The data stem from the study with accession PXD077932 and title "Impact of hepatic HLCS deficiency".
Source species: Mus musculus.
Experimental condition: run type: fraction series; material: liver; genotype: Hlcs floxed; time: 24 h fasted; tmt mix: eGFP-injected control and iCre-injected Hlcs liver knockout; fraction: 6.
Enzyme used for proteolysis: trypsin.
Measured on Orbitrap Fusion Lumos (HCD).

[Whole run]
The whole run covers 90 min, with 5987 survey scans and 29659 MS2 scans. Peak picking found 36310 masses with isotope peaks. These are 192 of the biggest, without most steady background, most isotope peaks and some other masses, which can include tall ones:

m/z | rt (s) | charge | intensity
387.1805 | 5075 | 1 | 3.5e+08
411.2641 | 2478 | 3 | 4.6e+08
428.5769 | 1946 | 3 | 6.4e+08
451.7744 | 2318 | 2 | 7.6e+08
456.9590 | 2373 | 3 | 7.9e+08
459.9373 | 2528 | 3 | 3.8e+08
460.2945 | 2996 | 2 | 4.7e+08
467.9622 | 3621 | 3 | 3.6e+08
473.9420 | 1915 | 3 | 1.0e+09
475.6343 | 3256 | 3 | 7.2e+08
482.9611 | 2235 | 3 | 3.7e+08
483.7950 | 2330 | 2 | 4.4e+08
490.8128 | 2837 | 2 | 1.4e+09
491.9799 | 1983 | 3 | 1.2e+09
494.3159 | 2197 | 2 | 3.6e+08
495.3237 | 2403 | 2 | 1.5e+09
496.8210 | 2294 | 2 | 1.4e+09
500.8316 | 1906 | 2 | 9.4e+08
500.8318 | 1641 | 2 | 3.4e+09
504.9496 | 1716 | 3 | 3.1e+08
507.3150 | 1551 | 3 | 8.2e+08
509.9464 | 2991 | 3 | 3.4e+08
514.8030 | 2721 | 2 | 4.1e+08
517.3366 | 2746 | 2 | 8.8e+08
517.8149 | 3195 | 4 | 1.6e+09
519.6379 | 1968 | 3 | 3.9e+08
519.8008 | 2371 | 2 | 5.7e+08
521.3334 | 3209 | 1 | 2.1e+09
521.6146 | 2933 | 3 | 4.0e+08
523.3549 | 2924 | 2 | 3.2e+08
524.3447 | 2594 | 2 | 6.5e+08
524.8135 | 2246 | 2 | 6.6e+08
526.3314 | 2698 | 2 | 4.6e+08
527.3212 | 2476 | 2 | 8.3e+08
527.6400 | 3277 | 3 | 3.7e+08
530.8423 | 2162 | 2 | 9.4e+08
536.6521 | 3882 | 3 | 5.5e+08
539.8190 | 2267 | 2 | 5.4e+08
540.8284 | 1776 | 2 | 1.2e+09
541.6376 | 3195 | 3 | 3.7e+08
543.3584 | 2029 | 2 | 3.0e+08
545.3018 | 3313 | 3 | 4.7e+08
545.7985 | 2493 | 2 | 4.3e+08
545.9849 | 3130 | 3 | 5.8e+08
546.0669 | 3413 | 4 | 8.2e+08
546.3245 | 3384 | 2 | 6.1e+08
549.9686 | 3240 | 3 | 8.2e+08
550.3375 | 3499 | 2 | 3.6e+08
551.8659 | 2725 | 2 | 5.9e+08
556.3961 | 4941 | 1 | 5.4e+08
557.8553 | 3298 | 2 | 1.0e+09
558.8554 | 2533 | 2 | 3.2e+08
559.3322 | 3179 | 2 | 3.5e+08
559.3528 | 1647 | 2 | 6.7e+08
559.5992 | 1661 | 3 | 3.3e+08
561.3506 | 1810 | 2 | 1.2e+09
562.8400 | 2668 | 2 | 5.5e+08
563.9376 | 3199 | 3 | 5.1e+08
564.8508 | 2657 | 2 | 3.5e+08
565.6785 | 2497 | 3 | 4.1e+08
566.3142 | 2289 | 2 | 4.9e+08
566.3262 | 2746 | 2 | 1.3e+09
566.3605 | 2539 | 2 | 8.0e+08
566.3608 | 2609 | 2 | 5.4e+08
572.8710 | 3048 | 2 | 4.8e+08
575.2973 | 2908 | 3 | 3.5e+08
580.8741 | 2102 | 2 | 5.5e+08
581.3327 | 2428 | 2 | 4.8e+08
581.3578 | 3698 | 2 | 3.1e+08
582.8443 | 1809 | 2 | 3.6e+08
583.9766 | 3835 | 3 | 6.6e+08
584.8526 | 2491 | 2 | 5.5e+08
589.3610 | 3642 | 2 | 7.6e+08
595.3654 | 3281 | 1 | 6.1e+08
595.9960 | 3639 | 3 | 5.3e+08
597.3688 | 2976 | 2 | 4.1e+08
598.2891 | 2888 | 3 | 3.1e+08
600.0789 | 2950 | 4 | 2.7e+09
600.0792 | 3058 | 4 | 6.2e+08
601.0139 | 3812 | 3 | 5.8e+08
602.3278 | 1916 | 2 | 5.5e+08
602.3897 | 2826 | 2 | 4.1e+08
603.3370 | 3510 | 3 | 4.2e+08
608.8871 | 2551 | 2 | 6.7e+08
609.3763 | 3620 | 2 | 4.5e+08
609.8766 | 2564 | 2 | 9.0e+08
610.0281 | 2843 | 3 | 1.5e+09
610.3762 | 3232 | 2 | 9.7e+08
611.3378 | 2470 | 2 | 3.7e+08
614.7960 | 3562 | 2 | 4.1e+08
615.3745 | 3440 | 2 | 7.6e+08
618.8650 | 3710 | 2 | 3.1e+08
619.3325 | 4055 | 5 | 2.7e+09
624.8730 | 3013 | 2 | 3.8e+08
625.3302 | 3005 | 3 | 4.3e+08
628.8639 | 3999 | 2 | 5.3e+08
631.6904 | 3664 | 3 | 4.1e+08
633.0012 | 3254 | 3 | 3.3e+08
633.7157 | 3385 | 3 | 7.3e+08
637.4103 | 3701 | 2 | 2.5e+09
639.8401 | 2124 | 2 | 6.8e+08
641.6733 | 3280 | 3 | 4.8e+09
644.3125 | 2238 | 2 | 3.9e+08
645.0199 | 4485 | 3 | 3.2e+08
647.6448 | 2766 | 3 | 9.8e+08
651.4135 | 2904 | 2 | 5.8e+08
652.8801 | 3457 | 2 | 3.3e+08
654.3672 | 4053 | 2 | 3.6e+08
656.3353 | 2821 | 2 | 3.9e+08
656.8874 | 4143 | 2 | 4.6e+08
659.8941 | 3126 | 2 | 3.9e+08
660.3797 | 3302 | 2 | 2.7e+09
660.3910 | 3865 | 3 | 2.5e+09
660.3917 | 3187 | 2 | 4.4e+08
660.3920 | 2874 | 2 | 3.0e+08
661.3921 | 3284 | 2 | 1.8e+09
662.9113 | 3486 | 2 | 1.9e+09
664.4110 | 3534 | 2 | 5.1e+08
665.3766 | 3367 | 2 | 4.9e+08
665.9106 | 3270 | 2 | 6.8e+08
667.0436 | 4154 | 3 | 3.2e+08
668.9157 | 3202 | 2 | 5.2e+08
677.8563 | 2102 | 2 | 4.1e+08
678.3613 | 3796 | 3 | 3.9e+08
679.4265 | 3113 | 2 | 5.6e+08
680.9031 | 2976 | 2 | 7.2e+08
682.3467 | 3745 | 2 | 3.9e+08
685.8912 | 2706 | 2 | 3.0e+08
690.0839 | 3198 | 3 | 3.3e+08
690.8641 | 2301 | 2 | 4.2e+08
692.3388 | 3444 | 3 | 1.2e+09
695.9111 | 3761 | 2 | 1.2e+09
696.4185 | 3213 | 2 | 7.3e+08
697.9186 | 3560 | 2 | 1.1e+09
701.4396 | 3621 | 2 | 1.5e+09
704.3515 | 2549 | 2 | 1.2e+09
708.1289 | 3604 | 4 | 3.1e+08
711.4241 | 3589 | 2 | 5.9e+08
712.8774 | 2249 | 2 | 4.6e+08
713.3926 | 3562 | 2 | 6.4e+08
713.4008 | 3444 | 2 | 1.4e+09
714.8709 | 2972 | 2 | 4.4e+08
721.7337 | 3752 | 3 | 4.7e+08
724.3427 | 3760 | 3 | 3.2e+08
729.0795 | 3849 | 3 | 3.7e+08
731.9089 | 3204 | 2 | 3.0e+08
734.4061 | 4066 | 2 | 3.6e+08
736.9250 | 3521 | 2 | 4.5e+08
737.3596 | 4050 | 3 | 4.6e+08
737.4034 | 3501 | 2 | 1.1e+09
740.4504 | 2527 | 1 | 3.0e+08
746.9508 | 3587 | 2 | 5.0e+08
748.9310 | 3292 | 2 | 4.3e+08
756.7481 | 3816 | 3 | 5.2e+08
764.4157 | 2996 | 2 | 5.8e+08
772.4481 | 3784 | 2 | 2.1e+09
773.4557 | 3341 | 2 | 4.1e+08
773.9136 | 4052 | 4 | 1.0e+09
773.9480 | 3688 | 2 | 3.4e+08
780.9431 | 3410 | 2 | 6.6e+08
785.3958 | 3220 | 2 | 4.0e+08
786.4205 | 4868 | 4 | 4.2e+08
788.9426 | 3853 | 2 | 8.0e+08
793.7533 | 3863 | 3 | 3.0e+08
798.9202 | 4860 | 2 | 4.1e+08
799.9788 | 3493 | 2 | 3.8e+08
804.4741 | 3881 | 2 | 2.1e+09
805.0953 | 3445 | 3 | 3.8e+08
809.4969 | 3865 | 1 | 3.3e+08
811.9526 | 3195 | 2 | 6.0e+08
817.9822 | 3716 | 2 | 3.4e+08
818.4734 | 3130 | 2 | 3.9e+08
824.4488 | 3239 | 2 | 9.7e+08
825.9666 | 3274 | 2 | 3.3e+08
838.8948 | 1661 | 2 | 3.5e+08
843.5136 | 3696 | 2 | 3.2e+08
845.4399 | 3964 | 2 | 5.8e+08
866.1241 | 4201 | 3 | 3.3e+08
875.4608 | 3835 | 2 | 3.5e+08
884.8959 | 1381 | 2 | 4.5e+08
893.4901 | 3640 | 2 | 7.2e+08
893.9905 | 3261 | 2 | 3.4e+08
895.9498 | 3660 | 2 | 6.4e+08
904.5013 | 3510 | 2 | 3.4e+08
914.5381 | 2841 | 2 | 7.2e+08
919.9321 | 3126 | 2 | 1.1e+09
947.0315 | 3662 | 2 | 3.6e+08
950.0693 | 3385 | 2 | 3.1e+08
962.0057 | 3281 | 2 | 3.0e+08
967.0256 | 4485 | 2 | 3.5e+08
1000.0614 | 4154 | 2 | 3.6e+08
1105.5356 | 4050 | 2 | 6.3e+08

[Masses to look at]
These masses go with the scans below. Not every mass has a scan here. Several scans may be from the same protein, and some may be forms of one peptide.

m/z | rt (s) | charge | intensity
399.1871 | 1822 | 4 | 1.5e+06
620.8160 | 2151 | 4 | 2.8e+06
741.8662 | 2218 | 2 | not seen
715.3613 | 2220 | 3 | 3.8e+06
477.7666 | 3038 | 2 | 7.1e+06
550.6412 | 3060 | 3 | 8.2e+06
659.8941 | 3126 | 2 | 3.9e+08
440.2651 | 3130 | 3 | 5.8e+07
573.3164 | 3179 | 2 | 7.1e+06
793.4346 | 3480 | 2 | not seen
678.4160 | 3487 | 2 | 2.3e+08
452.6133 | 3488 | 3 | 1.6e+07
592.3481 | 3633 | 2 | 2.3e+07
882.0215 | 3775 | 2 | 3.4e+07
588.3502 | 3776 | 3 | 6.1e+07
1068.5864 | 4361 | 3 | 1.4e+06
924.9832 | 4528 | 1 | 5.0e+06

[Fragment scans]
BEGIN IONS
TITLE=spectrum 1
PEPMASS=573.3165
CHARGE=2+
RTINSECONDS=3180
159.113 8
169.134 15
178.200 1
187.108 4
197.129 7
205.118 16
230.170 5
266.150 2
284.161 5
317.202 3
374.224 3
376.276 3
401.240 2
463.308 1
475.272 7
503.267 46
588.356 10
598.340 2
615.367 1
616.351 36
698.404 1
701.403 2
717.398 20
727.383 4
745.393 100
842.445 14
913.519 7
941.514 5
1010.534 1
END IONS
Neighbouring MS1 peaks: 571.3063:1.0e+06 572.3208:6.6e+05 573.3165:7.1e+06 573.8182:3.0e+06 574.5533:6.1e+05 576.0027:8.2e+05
Candidate: (tmt)-SGEIEPVSV - 99%
Protein: 10 kDa heat shock protein, mitochondrial (Hspe1, Q64433)
Peak identities:
- 169.134: int. PV-CO
- 187.108: y2-H2O
- 197.129: int. PV
- 205.118: y2
- 230.170: tag ion
- 266.150: int. PVS-H2O
- 284.161: int. PVS
- 317.202: b1
- 374.224: b2
- 401.240: y4
- 475.272: a3
- 503.267: b3
- 588.356: a4
- 598.340: b4-H2O
- 616.351: b4
- 717.398: a5
- 727.383: b5-H2O
- 745.393: b5
- 842.445: b6
- 913.519: a7
- 941.514: b7
- 1010.534: b8-H2O

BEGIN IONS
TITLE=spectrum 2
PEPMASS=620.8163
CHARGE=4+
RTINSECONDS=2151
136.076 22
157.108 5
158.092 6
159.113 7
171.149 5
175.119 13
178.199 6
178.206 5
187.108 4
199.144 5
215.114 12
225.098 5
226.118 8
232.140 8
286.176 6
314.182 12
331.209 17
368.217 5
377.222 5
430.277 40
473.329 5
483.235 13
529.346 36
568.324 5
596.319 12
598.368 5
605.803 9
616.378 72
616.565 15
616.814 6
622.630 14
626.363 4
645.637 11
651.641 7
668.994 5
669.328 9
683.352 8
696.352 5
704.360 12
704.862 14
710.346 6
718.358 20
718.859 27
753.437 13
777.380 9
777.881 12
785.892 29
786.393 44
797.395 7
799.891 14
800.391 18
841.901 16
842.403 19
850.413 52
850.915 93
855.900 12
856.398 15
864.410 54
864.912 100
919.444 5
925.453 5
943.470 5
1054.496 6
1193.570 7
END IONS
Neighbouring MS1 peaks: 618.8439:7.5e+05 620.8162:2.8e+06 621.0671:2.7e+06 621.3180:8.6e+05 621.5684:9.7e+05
Candidate: RYYLSNQERPQYEHSVVVGR - 99%
Protein: SEC14-like protein 4 (Sec14l4, Q8R0F9)
Peak identities:
- 136.076: imm Y
- 157.108: y1-H2O
- 158.092: y1-NH3
- 159.113: int. SV-CO
- 171.149: int. VV-CO
- 175.119: y1
- 187.108: int. SV
- 199.144: int. VV
- 215.114: y2-NH3
- 225.098: int. HS
- 226.118: int. PQ
- 232.140: y2
- 286.176: int. SVV
- 314.182: y3-NH3
- 331.209: y3
- 368.217: y7-H2O²⁺
- 377.222: y7²⁺
- 430.277: y4
- 483.235: b3
- 529.346: y5
- 568.324: a4
- 596.319: b4
- 598.368: y6-H2O
- 605.803: b9²⁺
- 616.378: y6
- 616.565: prec-NH3⁴⁺
- 616.814: prec-NH3⁴⁺+i
- 683.352: b5
- 718.358: b11²⁺
- 718.859: b11²⁺+i
- 753.437: y7
- 797.395: b6
- 799.891: b12²⁺
- 800.391: b12²⁺+i
- 855.900: b13-NH3²⁺
- 856.398: b13-NH3²⁺+i
- 864.410: b13²⁺
- 864.912: b13²⁺+i
- 925.453: b7
- 1054.496: b8
- 1193.570: b9-NH3

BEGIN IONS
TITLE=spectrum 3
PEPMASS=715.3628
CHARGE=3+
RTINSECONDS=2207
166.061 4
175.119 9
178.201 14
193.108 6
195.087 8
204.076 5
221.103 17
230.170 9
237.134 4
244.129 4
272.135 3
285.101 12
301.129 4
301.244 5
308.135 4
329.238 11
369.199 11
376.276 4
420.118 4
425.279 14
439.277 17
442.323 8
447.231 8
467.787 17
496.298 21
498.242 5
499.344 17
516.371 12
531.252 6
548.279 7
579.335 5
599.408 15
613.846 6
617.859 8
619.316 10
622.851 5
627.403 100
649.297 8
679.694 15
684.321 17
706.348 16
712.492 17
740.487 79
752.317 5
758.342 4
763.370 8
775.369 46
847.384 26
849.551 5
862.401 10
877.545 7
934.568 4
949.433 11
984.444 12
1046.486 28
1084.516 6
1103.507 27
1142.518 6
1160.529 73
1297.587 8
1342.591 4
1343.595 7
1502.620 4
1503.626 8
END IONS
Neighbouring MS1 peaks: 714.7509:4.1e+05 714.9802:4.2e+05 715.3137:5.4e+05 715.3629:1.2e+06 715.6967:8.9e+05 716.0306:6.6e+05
Candidate: no confident match

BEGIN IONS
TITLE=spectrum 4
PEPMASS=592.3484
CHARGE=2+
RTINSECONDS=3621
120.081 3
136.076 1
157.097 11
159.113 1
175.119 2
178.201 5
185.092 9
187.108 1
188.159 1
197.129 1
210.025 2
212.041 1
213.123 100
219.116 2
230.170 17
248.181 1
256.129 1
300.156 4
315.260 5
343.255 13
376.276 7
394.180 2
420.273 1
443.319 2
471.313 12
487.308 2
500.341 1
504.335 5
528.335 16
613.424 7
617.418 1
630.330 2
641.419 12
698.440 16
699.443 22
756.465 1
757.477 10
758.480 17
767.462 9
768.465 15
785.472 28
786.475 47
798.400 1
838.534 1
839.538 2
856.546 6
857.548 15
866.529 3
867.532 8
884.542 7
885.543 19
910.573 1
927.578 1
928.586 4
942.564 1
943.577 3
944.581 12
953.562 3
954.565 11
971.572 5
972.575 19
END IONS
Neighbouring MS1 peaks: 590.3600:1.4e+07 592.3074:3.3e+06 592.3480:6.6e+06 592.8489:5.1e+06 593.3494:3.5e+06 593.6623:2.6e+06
Candidate: (tmt)-LQGLGSVSPP - 99%
Protein: SEC14-like protein 4 (Sec14l4, Q8R0F9)
Peak identities:
- 157.097: int. SP-CO
- 159.113: int. SV-CO
- 185.092: int. SP
- 187.108: int. SV
- 213.123: y2
- 230.170: tag ion
- 300.156: y3
- 315.260: a1
- 343.255: b1
- 443.319: a2
- 471.313: b2
- 500.341: a3
- 528.335: b3
- 613.424: a4
- 641.419: b4
- 698.440: b5
- 757.477: a6
- 767.462: b6-H2O
- 785.472: b6
- 856.546: a7
- 866.529: b7-H2O
- 884.542: b7
- 943.577: a8
- 953.562: b8-H2O
- 971.572: b8

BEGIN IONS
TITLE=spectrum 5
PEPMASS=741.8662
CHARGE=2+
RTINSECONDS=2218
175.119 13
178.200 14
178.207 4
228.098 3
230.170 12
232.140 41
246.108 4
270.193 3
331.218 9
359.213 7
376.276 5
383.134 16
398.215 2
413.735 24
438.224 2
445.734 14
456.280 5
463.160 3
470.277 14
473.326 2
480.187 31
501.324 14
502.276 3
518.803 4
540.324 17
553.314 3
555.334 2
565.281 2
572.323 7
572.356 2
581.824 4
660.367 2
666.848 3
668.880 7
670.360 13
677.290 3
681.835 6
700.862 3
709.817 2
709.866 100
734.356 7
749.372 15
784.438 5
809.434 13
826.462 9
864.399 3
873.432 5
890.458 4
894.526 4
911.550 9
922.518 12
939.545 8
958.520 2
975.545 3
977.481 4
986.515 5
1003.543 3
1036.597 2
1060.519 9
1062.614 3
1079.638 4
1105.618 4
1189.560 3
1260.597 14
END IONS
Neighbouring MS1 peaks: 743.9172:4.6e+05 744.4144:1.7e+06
Candidate: (tmt)-EM(ox)IDRIPC(triox)GR - 90%
Protein: 2,4-dienoyl-CoA reductase [(3E)-enoyl-CoA-producing], mitochondrial (Decr1, Q9CQ62)
Peak identities:
- 175.119: y1
- 230.170: tag ion
- 232.140: y2
- 331.218: a1
- 359.213: b1
- 383.134: y3
- 445.734: b5²⁺
- 463.160: y4-NH3
- 480.187: y4
- 502.276: b6²⁺
- 555.334: b3-CH4SO
- 670.360: b4-CH4SO
- 709.866: prec-CH4SO²⁺
- 734.356: b4
- 749.372: y6
- 826.462: b5-CH4SO
- 864.399: y7
- 873.432: b5-NH3
- 890.458: b5
- 939.545: b6-CH4SO
- 975.545: a6
- 977.481: y8
- 986.515: b6-NH3
- 1003.543: b6
- 1036.597: b7-CH4SO
- 1060.519: y9-CH4SO

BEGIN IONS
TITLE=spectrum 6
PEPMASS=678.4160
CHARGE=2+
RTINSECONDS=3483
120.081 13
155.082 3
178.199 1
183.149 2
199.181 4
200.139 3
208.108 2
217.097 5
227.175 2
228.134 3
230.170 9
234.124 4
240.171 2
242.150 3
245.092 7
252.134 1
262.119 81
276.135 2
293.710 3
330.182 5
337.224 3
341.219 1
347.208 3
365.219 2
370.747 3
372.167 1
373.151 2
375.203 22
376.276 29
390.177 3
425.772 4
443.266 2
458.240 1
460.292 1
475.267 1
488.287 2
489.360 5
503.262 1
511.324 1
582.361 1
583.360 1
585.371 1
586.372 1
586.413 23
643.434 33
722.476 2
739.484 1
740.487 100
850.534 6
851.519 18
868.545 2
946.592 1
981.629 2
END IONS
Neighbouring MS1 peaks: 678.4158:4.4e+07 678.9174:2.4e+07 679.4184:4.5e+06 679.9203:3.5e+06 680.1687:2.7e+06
Candidate: FNIIQPGPIK(tmt) - 99%
Protein: 2,4-dienoyl-CoA reductase [(3E)-enoyl-CoA-producing], mitochondrial (Decr1, Q9CQ62)
Peak identities:
- 120.081: imm F
- 155.082: int. PG
- 199.181: int. II-CO
- 200.139: int. NI-CO
- 227.175: int. II
- 228.134: int. NI
- 230.170: tag ion
- 234.124: a2
- 242.150: int. IQ
- 245.092: b2-NH3
- 252.134: int. PGP
- 262.119: b2
- 341.219: int. NII
- 347.208: a3
- 365.219: int. PGPI
- 370.747: y5²⁺
- 375.203: b3
- 376.276: y1
- 460.292: a4
- 488.287: b4
- 489.360: y2
- 586.413: y3
- 643.434: y4
- 740.487: y5
- 851.519: y6-NH3
- 868.545: y6
- 981.629: y7

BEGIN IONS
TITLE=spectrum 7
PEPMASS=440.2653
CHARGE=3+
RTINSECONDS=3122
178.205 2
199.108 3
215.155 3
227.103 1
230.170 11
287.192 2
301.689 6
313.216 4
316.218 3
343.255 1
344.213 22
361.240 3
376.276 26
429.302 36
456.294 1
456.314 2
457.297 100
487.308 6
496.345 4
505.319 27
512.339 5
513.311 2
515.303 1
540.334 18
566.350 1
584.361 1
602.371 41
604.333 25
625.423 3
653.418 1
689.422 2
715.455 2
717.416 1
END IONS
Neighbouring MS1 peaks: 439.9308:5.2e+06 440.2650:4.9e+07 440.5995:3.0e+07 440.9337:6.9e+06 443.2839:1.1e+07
Candidate: (tmt)-GGIM(ox)LPEK(tmt) - 99%
Protein: 10 kDa heat shock protein, mitochondrial (Hspe1, Q64433)
Peak identities:
- 199.108: int. PE-CO
- 227.103: int. PE
- 230.170: tag ion
- 287.192: b1
- 301.689: y3²⁺
- 316.218: a2
- 344.213: b2
- 376.276: y1
- 429.302: a3
- 457.297: b3
- 487.308: y2-H2O
- 505.319: y2
- 540.334: b4-CH4SO
- 584.361: y3-H2O
- 602.371: y3
- 604.333: b4
- 653.418: b5-CH4SO
- 689.422: a5
- 715.455: y4
- 717.416: b5

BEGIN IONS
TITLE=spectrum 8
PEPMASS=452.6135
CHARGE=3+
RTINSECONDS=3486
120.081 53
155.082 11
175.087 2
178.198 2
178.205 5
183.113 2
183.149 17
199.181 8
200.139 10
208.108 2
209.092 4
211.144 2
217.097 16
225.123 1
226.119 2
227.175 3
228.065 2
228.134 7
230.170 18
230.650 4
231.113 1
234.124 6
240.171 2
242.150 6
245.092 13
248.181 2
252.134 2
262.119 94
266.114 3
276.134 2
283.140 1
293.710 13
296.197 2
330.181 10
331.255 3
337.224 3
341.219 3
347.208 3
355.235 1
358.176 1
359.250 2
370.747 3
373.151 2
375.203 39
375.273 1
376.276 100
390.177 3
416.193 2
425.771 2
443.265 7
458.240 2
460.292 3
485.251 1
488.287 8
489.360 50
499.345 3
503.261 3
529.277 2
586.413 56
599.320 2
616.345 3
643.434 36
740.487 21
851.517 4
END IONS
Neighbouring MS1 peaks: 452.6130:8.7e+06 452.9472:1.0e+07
The same neutral mass as scan 6, in a different charge state and at about the same time. Recurring here: that scan's b3, b4, y1, y2, y3, y4, y5 and y5²⁺.
Candidate: FNIIQPGPIK(tmt) - 99%
Protein: 2,4-dienoyl-CoA reductase [(3E)-enoyl-CoA-producing], mitochondrial (Decr1, Q9CQ62)
Peak identities:
- 120.081: imm F
- 155.082: int. PG
- 183.149: int. PI-CO
- 199.181: int. II-CO
- 200.139: int. NI-CO
- 211.144: int. PI
- 226.119: int. QP
- 227.175: int. II
- 228.134: int. NI
- 230.170: tag ion
- 234.124: a2
- 242.150: int. IQ
- 245.092: b2-NH3
- 252.134: int. PGP
- 262.119: b2
- 283.140: int. QPG
- 293.710: y3²⁺
- 341.219: int. NII
- 347.208: a3
- 355.235: int. IIQ
- 358.176: b3-NH3
- 359.250: y1-NH3
- 370.747: y5²⁺
- 375.203: b3
- 376.276: y1
- 460.292: a4
- 488.287: b4
- 489.360: y2
- 586.413: y3
- 599.320: b5-NH3
- 616.345: b5
- 643.434: y4
- 740.487: y5
- 851.517: y6-NH3

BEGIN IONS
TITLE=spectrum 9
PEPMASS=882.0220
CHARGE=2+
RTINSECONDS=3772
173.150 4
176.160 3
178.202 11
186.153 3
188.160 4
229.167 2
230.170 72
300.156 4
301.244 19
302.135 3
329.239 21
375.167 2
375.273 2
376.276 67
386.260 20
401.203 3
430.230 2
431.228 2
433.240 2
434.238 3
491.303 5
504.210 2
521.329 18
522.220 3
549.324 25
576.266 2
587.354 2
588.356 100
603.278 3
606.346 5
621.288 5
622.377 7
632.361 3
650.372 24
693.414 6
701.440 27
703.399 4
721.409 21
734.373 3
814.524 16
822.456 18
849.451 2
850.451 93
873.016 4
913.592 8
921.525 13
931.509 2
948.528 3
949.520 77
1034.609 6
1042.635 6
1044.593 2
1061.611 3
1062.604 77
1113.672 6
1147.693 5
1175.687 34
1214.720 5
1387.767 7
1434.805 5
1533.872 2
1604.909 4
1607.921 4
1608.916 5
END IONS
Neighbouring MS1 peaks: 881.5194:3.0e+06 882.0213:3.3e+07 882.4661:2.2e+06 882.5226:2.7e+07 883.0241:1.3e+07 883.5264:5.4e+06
Candidate: (tmt)-VGYTAEVLLPDK(tmt) - 99%
Protein: SEC14-like protein 4 (Sec14l4, Q8R0F9)
Peak identities:
- 230.170: tag ion
- 300.156: int. AEV
- 301.244: a1
- 302.135: int. TAE
- 329.239: b1
- 376.276: y1
- 386.260: b2
- 401.203: int. TAEV
- 491.303: y2
- 521.329: a3
- 549.324: b3
- 588.356: y3
- 622.377: a4
- 632.361: b4-H2O
- 650.372: b4
- 693.414: a5
- 701.440: y4
- 703.399: b5-H2O
- 721.409: b5
- 814.524: y5
- 822.456: a6
- 850.451: b6
- 873.016: prec-H2O²⁺
- 913.592: y6
- 921.525: a7
- 931.509: b7-H2O
- 949.520: b7
- 1034.609: a8
- 1042.635: y7
- 1044.593: b8-H2O
- 1062.604: b8
- 1113.672: y8
- 1147.693: a9
- 1175.687: b9
- 1214.720: y9
- 1387.767: b11
- 1434.805: y11

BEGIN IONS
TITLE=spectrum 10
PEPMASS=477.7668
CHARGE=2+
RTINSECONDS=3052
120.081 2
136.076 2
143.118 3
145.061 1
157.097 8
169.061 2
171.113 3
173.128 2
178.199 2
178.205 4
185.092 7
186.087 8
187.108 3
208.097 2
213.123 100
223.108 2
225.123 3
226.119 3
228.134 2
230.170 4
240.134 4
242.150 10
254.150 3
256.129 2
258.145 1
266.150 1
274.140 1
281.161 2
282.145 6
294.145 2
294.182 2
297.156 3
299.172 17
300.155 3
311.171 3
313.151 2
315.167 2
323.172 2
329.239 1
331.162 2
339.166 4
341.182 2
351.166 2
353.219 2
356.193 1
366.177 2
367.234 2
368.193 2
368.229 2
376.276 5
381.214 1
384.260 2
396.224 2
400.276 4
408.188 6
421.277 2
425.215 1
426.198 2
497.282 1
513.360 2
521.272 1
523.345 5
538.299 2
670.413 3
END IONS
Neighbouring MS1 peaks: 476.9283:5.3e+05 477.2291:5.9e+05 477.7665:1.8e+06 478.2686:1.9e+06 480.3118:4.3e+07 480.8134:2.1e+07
Candidate: LQGLGSVSPP - 35%
Protein: SEC14-like protein 4 (Sec14l4, Q8R0F9), if the peptide is right
Peak identities:
- 143.118: int. GL-CO
- 145.061: int. GS
- 157.097: int. SP-CO
- 171.113: int. GL
- 185.092: int. SP
- 186.087: int. QG
- 187.108: int. SV
- 213.123: y2
- 225.123: b2-NH3
- 228.134: int. GLG
- 240.134: int. LGS-H2O
- 242.150: b2
- 256.129: int. SVS-H2O
- 258.145: int. LGS
- 274.140: int. SVS
- 281.161: b3-H2O
- 282.145: b3-NH3
- 299.172: b3
- 300.155: y3
- 315.167: int. GLGS
- 331.162: int. GSVS
- 356.193: int. QGLG
- 381.214: y4-H2O
- 538.299: b6-H2O

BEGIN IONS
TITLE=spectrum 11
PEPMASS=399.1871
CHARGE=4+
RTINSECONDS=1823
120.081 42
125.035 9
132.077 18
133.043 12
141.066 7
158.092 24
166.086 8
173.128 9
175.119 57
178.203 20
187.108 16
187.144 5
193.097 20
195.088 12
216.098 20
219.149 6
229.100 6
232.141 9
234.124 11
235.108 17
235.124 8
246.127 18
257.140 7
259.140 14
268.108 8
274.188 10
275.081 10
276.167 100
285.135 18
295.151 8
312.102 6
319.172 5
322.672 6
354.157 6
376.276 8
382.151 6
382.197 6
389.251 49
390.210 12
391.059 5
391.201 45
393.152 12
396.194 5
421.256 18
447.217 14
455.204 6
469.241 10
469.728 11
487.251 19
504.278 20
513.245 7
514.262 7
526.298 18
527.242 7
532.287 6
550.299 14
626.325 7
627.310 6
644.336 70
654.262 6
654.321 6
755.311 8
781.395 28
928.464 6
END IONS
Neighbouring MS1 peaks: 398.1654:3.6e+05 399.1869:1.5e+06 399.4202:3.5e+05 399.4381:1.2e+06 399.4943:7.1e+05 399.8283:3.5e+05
Candidate: unidentified

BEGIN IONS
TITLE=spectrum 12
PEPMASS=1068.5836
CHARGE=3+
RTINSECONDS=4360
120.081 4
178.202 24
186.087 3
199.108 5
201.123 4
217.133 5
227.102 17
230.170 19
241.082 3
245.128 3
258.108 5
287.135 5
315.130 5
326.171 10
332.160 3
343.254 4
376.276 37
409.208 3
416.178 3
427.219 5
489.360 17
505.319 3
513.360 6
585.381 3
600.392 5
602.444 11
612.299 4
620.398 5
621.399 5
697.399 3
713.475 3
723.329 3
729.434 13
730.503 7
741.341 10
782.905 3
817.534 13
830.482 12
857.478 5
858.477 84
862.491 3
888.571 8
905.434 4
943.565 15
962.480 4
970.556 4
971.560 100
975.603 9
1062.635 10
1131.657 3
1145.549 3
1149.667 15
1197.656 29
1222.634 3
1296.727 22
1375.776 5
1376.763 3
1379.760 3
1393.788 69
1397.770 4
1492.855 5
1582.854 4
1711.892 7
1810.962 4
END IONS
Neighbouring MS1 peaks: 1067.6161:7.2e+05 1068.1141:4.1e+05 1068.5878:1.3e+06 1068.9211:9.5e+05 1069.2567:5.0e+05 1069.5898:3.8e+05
Candidate: (tmt)-LGLSEEIPEVTGQEVPFSSSASQLLK(tmt) - 99%
Protein: Alkylglycerol monooxygenase (Agmo, Q8BS35)
Peak identities:
- 120.081: imm F
- 186.087: int. GQ
- 199.108: int. PE-CO
- 201.123: int. LS
- 217.133: int. PF-CO
- 227.102: int. PE
- 230.170: tag ion
- 245.128: int. PF
- 258.108: int. QE
- 287.135: int. TGQ
- 315.130: int. GQE
- 326.171: int. PEV
- 332.160: int. PFS
- 343.254: b1
- 376.276: y1
- 416.178: int. TGQE
- 427.219: int. PEVT
- 489.360: y2
- 513.360: b3
- 600.392: b4
- 602.444: y3
- 612.299: int. PEVTGQ
- 697.399: y11²⁺
- 713.475: y4-NH3
- 729.434: b5
- 730.503: y4
- 817.534: y5
- 830.482: a6
- 858.477: b6
- 888.571: y6
- 943.565: a7
- 971.560: b7
- 975.603: y7
- 1062.635: y8
- 1131.657: y9-H2O
- 1149.667: y9
- 1197.656: b9
- 1296.727: b10
- 1375.776: y11-H2O
- 1376.763: y11-NH3
- 1379.760: b11-H2O
- 1393.788: y11
- 1397.770: b11
- 1492.855: y12
- 1582.854: b13
- 1711.892: b14
- 1810.962: b15

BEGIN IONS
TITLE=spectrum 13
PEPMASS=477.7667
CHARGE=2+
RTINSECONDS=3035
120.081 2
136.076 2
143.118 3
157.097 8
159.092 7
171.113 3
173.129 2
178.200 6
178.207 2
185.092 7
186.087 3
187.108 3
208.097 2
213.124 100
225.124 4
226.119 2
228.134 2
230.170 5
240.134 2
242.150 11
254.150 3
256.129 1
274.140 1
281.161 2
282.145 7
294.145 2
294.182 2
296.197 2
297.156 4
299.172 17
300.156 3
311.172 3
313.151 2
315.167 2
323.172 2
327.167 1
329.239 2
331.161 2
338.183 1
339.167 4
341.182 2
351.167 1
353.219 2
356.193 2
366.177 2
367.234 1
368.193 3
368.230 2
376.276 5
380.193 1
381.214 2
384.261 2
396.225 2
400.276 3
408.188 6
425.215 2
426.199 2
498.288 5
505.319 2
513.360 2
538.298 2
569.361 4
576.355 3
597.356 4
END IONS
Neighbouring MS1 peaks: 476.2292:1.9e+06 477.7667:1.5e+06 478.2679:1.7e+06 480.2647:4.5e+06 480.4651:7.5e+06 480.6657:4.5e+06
Candidate: LQGLGSVSPP - 35%
Protein: SEC14-like protein 4 (Sec14l4, Q8R0F9), if the peptide is right
Peak identities:
- 143.118: int. GL-CO
- 157.097: int. SP-CO
- 171.113: int. GL
- 185.092: int. SP
- 186.087: int. QG
- 187.108: int. SV
- 213.124: y2
- 225.124: b2-NH3
- 228.134: int. GLG
- 242.150: b2
- 256.129: int. SVS-H2O
- 274.140: int. SVS
- 281.161: b3-H2O
- 282.145: b3-NH3
- 299.172: b3
- 300.156: y3
- 315.167: int. GLGS
- 331.161: int. GSVS
- 356.193: int. QGLG
- 381.214: y4-H2O
- 538.298: b6-H2O

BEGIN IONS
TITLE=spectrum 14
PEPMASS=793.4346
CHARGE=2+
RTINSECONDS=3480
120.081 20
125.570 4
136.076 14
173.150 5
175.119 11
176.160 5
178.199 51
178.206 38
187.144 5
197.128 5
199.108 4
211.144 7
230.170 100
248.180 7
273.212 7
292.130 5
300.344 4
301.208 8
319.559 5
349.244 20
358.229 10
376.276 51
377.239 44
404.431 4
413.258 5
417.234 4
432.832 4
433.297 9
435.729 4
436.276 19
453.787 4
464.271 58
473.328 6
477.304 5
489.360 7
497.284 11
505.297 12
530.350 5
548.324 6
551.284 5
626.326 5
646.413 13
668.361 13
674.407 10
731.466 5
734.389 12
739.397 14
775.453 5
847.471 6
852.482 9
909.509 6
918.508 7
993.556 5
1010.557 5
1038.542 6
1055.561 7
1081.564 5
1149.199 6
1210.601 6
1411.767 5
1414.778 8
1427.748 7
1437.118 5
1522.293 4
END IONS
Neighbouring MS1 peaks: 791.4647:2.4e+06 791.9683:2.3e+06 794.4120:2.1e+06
Candidate: (tmt)-AGFYALGEGDK(tmt) - 99%
Protein: E3 ubiquitin-protein ligase XIAP (Xiap, Q60989)
Peak identities:
- 120.081: imm F
- 136.076: imm Y
- 230.170: tag ion
- 273.212: a1
- 301.208: b1
- 358.229: b2
- 376.276: y1
- 477.304: a3
- 505.297: b3
- 548.324: y3
- 668.361: b4
- 734.389: y5
- 739.397: b5
- 847.471: y6
- 852.482: b6
- 909.509: b7
- 918.508: y7
- 1010.557: a8
- 1038.542: b8
- 1081.564: y8
- 1210.601: b10

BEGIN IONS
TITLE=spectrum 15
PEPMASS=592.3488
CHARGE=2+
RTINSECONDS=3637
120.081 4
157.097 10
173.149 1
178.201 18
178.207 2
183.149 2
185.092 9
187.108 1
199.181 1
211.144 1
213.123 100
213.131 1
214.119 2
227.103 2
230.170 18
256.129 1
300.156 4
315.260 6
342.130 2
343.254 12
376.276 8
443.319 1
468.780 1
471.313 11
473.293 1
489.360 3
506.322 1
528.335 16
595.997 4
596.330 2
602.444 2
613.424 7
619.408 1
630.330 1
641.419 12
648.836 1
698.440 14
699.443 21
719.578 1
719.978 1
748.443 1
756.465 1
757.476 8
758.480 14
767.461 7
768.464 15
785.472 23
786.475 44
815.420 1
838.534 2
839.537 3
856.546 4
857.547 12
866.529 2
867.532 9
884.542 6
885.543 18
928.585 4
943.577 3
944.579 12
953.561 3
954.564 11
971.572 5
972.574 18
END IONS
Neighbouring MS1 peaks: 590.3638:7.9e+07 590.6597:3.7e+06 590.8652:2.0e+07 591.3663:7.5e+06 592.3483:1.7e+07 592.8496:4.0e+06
Same precursor as scan 4 and at about the same time. The peaks in common include that scan's b3, b4, b5, b6, b7, b8, y2 and y3.
Candidate: (tmt)-LQGLGSVSPP - 99%
Protein: SEC14-like protein 4 (Sec14l4, Q8R0F9)
Peak identities:
- 157.097: int. SP-CO
- 185.092: int. SP
- 187.108: int. SV
- 213.123: y2
- 230.170: tag ion
- 300.156: y3
- 315.260: a1
- 343.254: b1
- 443.319: a2
- 471.313: b2
- 528.335: b3
- 613.424: a4
- 641.419: b4
- 698.440: b5
- 757.476: a6
- 767.461: b6-H2O
- 785.472: b6
- 856.546: a7
- 866.529: b7-H2O
- 884.542: b7
- 943.577: a8
- 953.561: b8-H2O
- 971.572: b8

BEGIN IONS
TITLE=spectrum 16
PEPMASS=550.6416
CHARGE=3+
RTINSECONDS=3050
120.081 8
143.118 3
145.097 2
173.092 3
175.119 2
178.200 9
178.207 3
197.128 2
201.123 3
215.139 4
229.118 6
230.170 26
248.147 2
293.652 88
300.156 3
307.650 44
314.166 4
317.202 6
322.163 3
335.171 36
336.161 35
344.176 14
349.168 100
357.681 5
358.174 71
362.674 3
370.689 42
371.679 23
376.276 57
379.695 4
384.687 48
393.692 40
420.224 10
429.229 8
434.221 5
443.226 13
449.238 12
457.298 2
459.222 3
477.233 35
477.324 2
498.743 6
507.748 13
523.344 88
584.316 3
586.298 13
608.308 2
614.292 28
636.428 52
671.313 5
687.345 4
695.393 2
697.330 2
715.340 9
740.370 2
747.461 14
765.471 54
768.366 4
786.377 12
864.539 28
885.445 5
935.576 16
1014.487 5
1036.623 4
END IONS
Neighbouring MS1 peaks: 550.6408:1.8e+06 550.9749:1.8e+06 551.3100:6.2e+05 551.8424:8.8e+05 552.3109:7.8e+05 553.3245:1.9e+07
Candidate: (tmt)-SC(cam)HTAVELFK(tmt) - 99%
Protein: Protein sel-1 homolog 1 (Sel1l, Q9Z2G6)
Peak identities:
- 120.081: imm F
- 145.097: int. TA-CO
- 173.092: int. TA
- 201.123: int. VE-CO
- 229.118: int. VE
- 230.170: tag ion
- 300.156: int. AVE
- 307.650: b3²⁺
- 317.202: b1
- 349.168: b4-H2O²⁺
- 358.174: b4²⁺
- 376.276: y1
- 384.687: b5-H2O²⁺
- 393.692: b5²⁺
- 434.221: b6-H2O²⁺
- 443.226: b6²⁺
- 449.238: a2
- 459.222: b2-H2O
- 477.233: b2
- 498.743: b7-H2O²⁺
- 507.748: b7²⁺
- 523.344: y2
- 586.298: a3
- 614.292: b3
- 636.428: y3
- 687.345: a4
- 697.330: b4-H2O
- 715.340: b4
- 747.461: y4-H2O
- 765.471: y4
- 768.366: b5-H2O
- 786.377: b5
- 864.539: y5
- 885.445: b6
- 935.576: y6
- 1014.487: b7
- 1036.623: y7

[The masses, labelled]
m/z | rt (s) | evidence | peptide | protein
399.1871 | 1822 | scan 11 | unknown | -
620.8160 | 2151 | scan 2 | RYYLSNQERPQYEHSVVVGR | Sec14l4
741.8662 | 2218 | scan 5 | (tmt)-EM(ox)IDRIPC(triox)GR | Decr1
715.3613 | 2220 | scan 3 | unknown | -
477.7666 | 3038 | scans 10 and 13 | LQGLGSVSPP (only a guess) | Sec14l4, if the peptide is right
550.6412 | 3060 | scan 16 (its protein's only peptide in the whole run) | (tmt)-SC(cam)HTAVELFK(tmt) | Sel1l (rests on one peptide)
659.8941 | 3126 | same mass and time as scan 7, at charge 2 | (tmt)-GGIM(ox)LPEK(tmt) | Hspe1
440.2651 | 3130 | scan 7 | (tmt)-GGIM(ox)LPEK(tmt) | Hspe1
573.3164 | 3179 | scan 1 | (tmt)-SGEIEPVSV | Hspe1
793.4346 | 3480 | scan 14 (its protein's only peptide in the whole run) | (tmt)-AGFYALGEGDK(tmt) | Xiap (rests on one peptide)
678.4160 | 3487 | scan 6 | FNIIQPGPIK(tmt) | Decr1
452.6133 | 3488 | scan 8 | FNIIQPGPIK(tmt) | Decr1
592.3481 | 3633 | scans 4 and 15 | (tmt)-LQGLGSVSPP | Sec14l4
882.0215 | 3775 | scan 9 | (tmt)-VGYTAEVLLPDK(tmt) | Sec14l4
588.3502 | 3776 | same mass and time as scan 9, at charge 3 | (tmt)-VGYTAEVLLPDK(tmt) | Sec14l4
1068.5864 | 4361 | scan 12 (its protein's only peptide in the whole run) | (tmt)-LGLSEEIPEVTGQEVPFSSSASQLLK(tmt) | Agmo (rests on one peptide)
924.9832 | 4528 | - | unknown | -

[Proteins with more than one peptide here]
- Scans 1 and 7: 2 peptides of 10 kDa heat shock protein, mitochondrial (Hspe1, Q64433). These scans cover residues 29-36 and 57-65 of its 102 residues.
- Scans 2, 4, 9 and 15: 3 peptides of SEC14-like protein 4 (Sec14l4, Q8R0F9). These scans cover residues 267-286, 377-388 and 394-403 of its 403 residues. Scans 10 and 13 may belong here too.
- Scans 5, 6 and 8: 2 peptides of 2,4-dienoyl-CoA reductase [(3E)-enoyl-CoA-producing], mitochondrial (Decr1, Q9CQ62). These scans cover residues 235-244 and 261-270 of its 335 residues.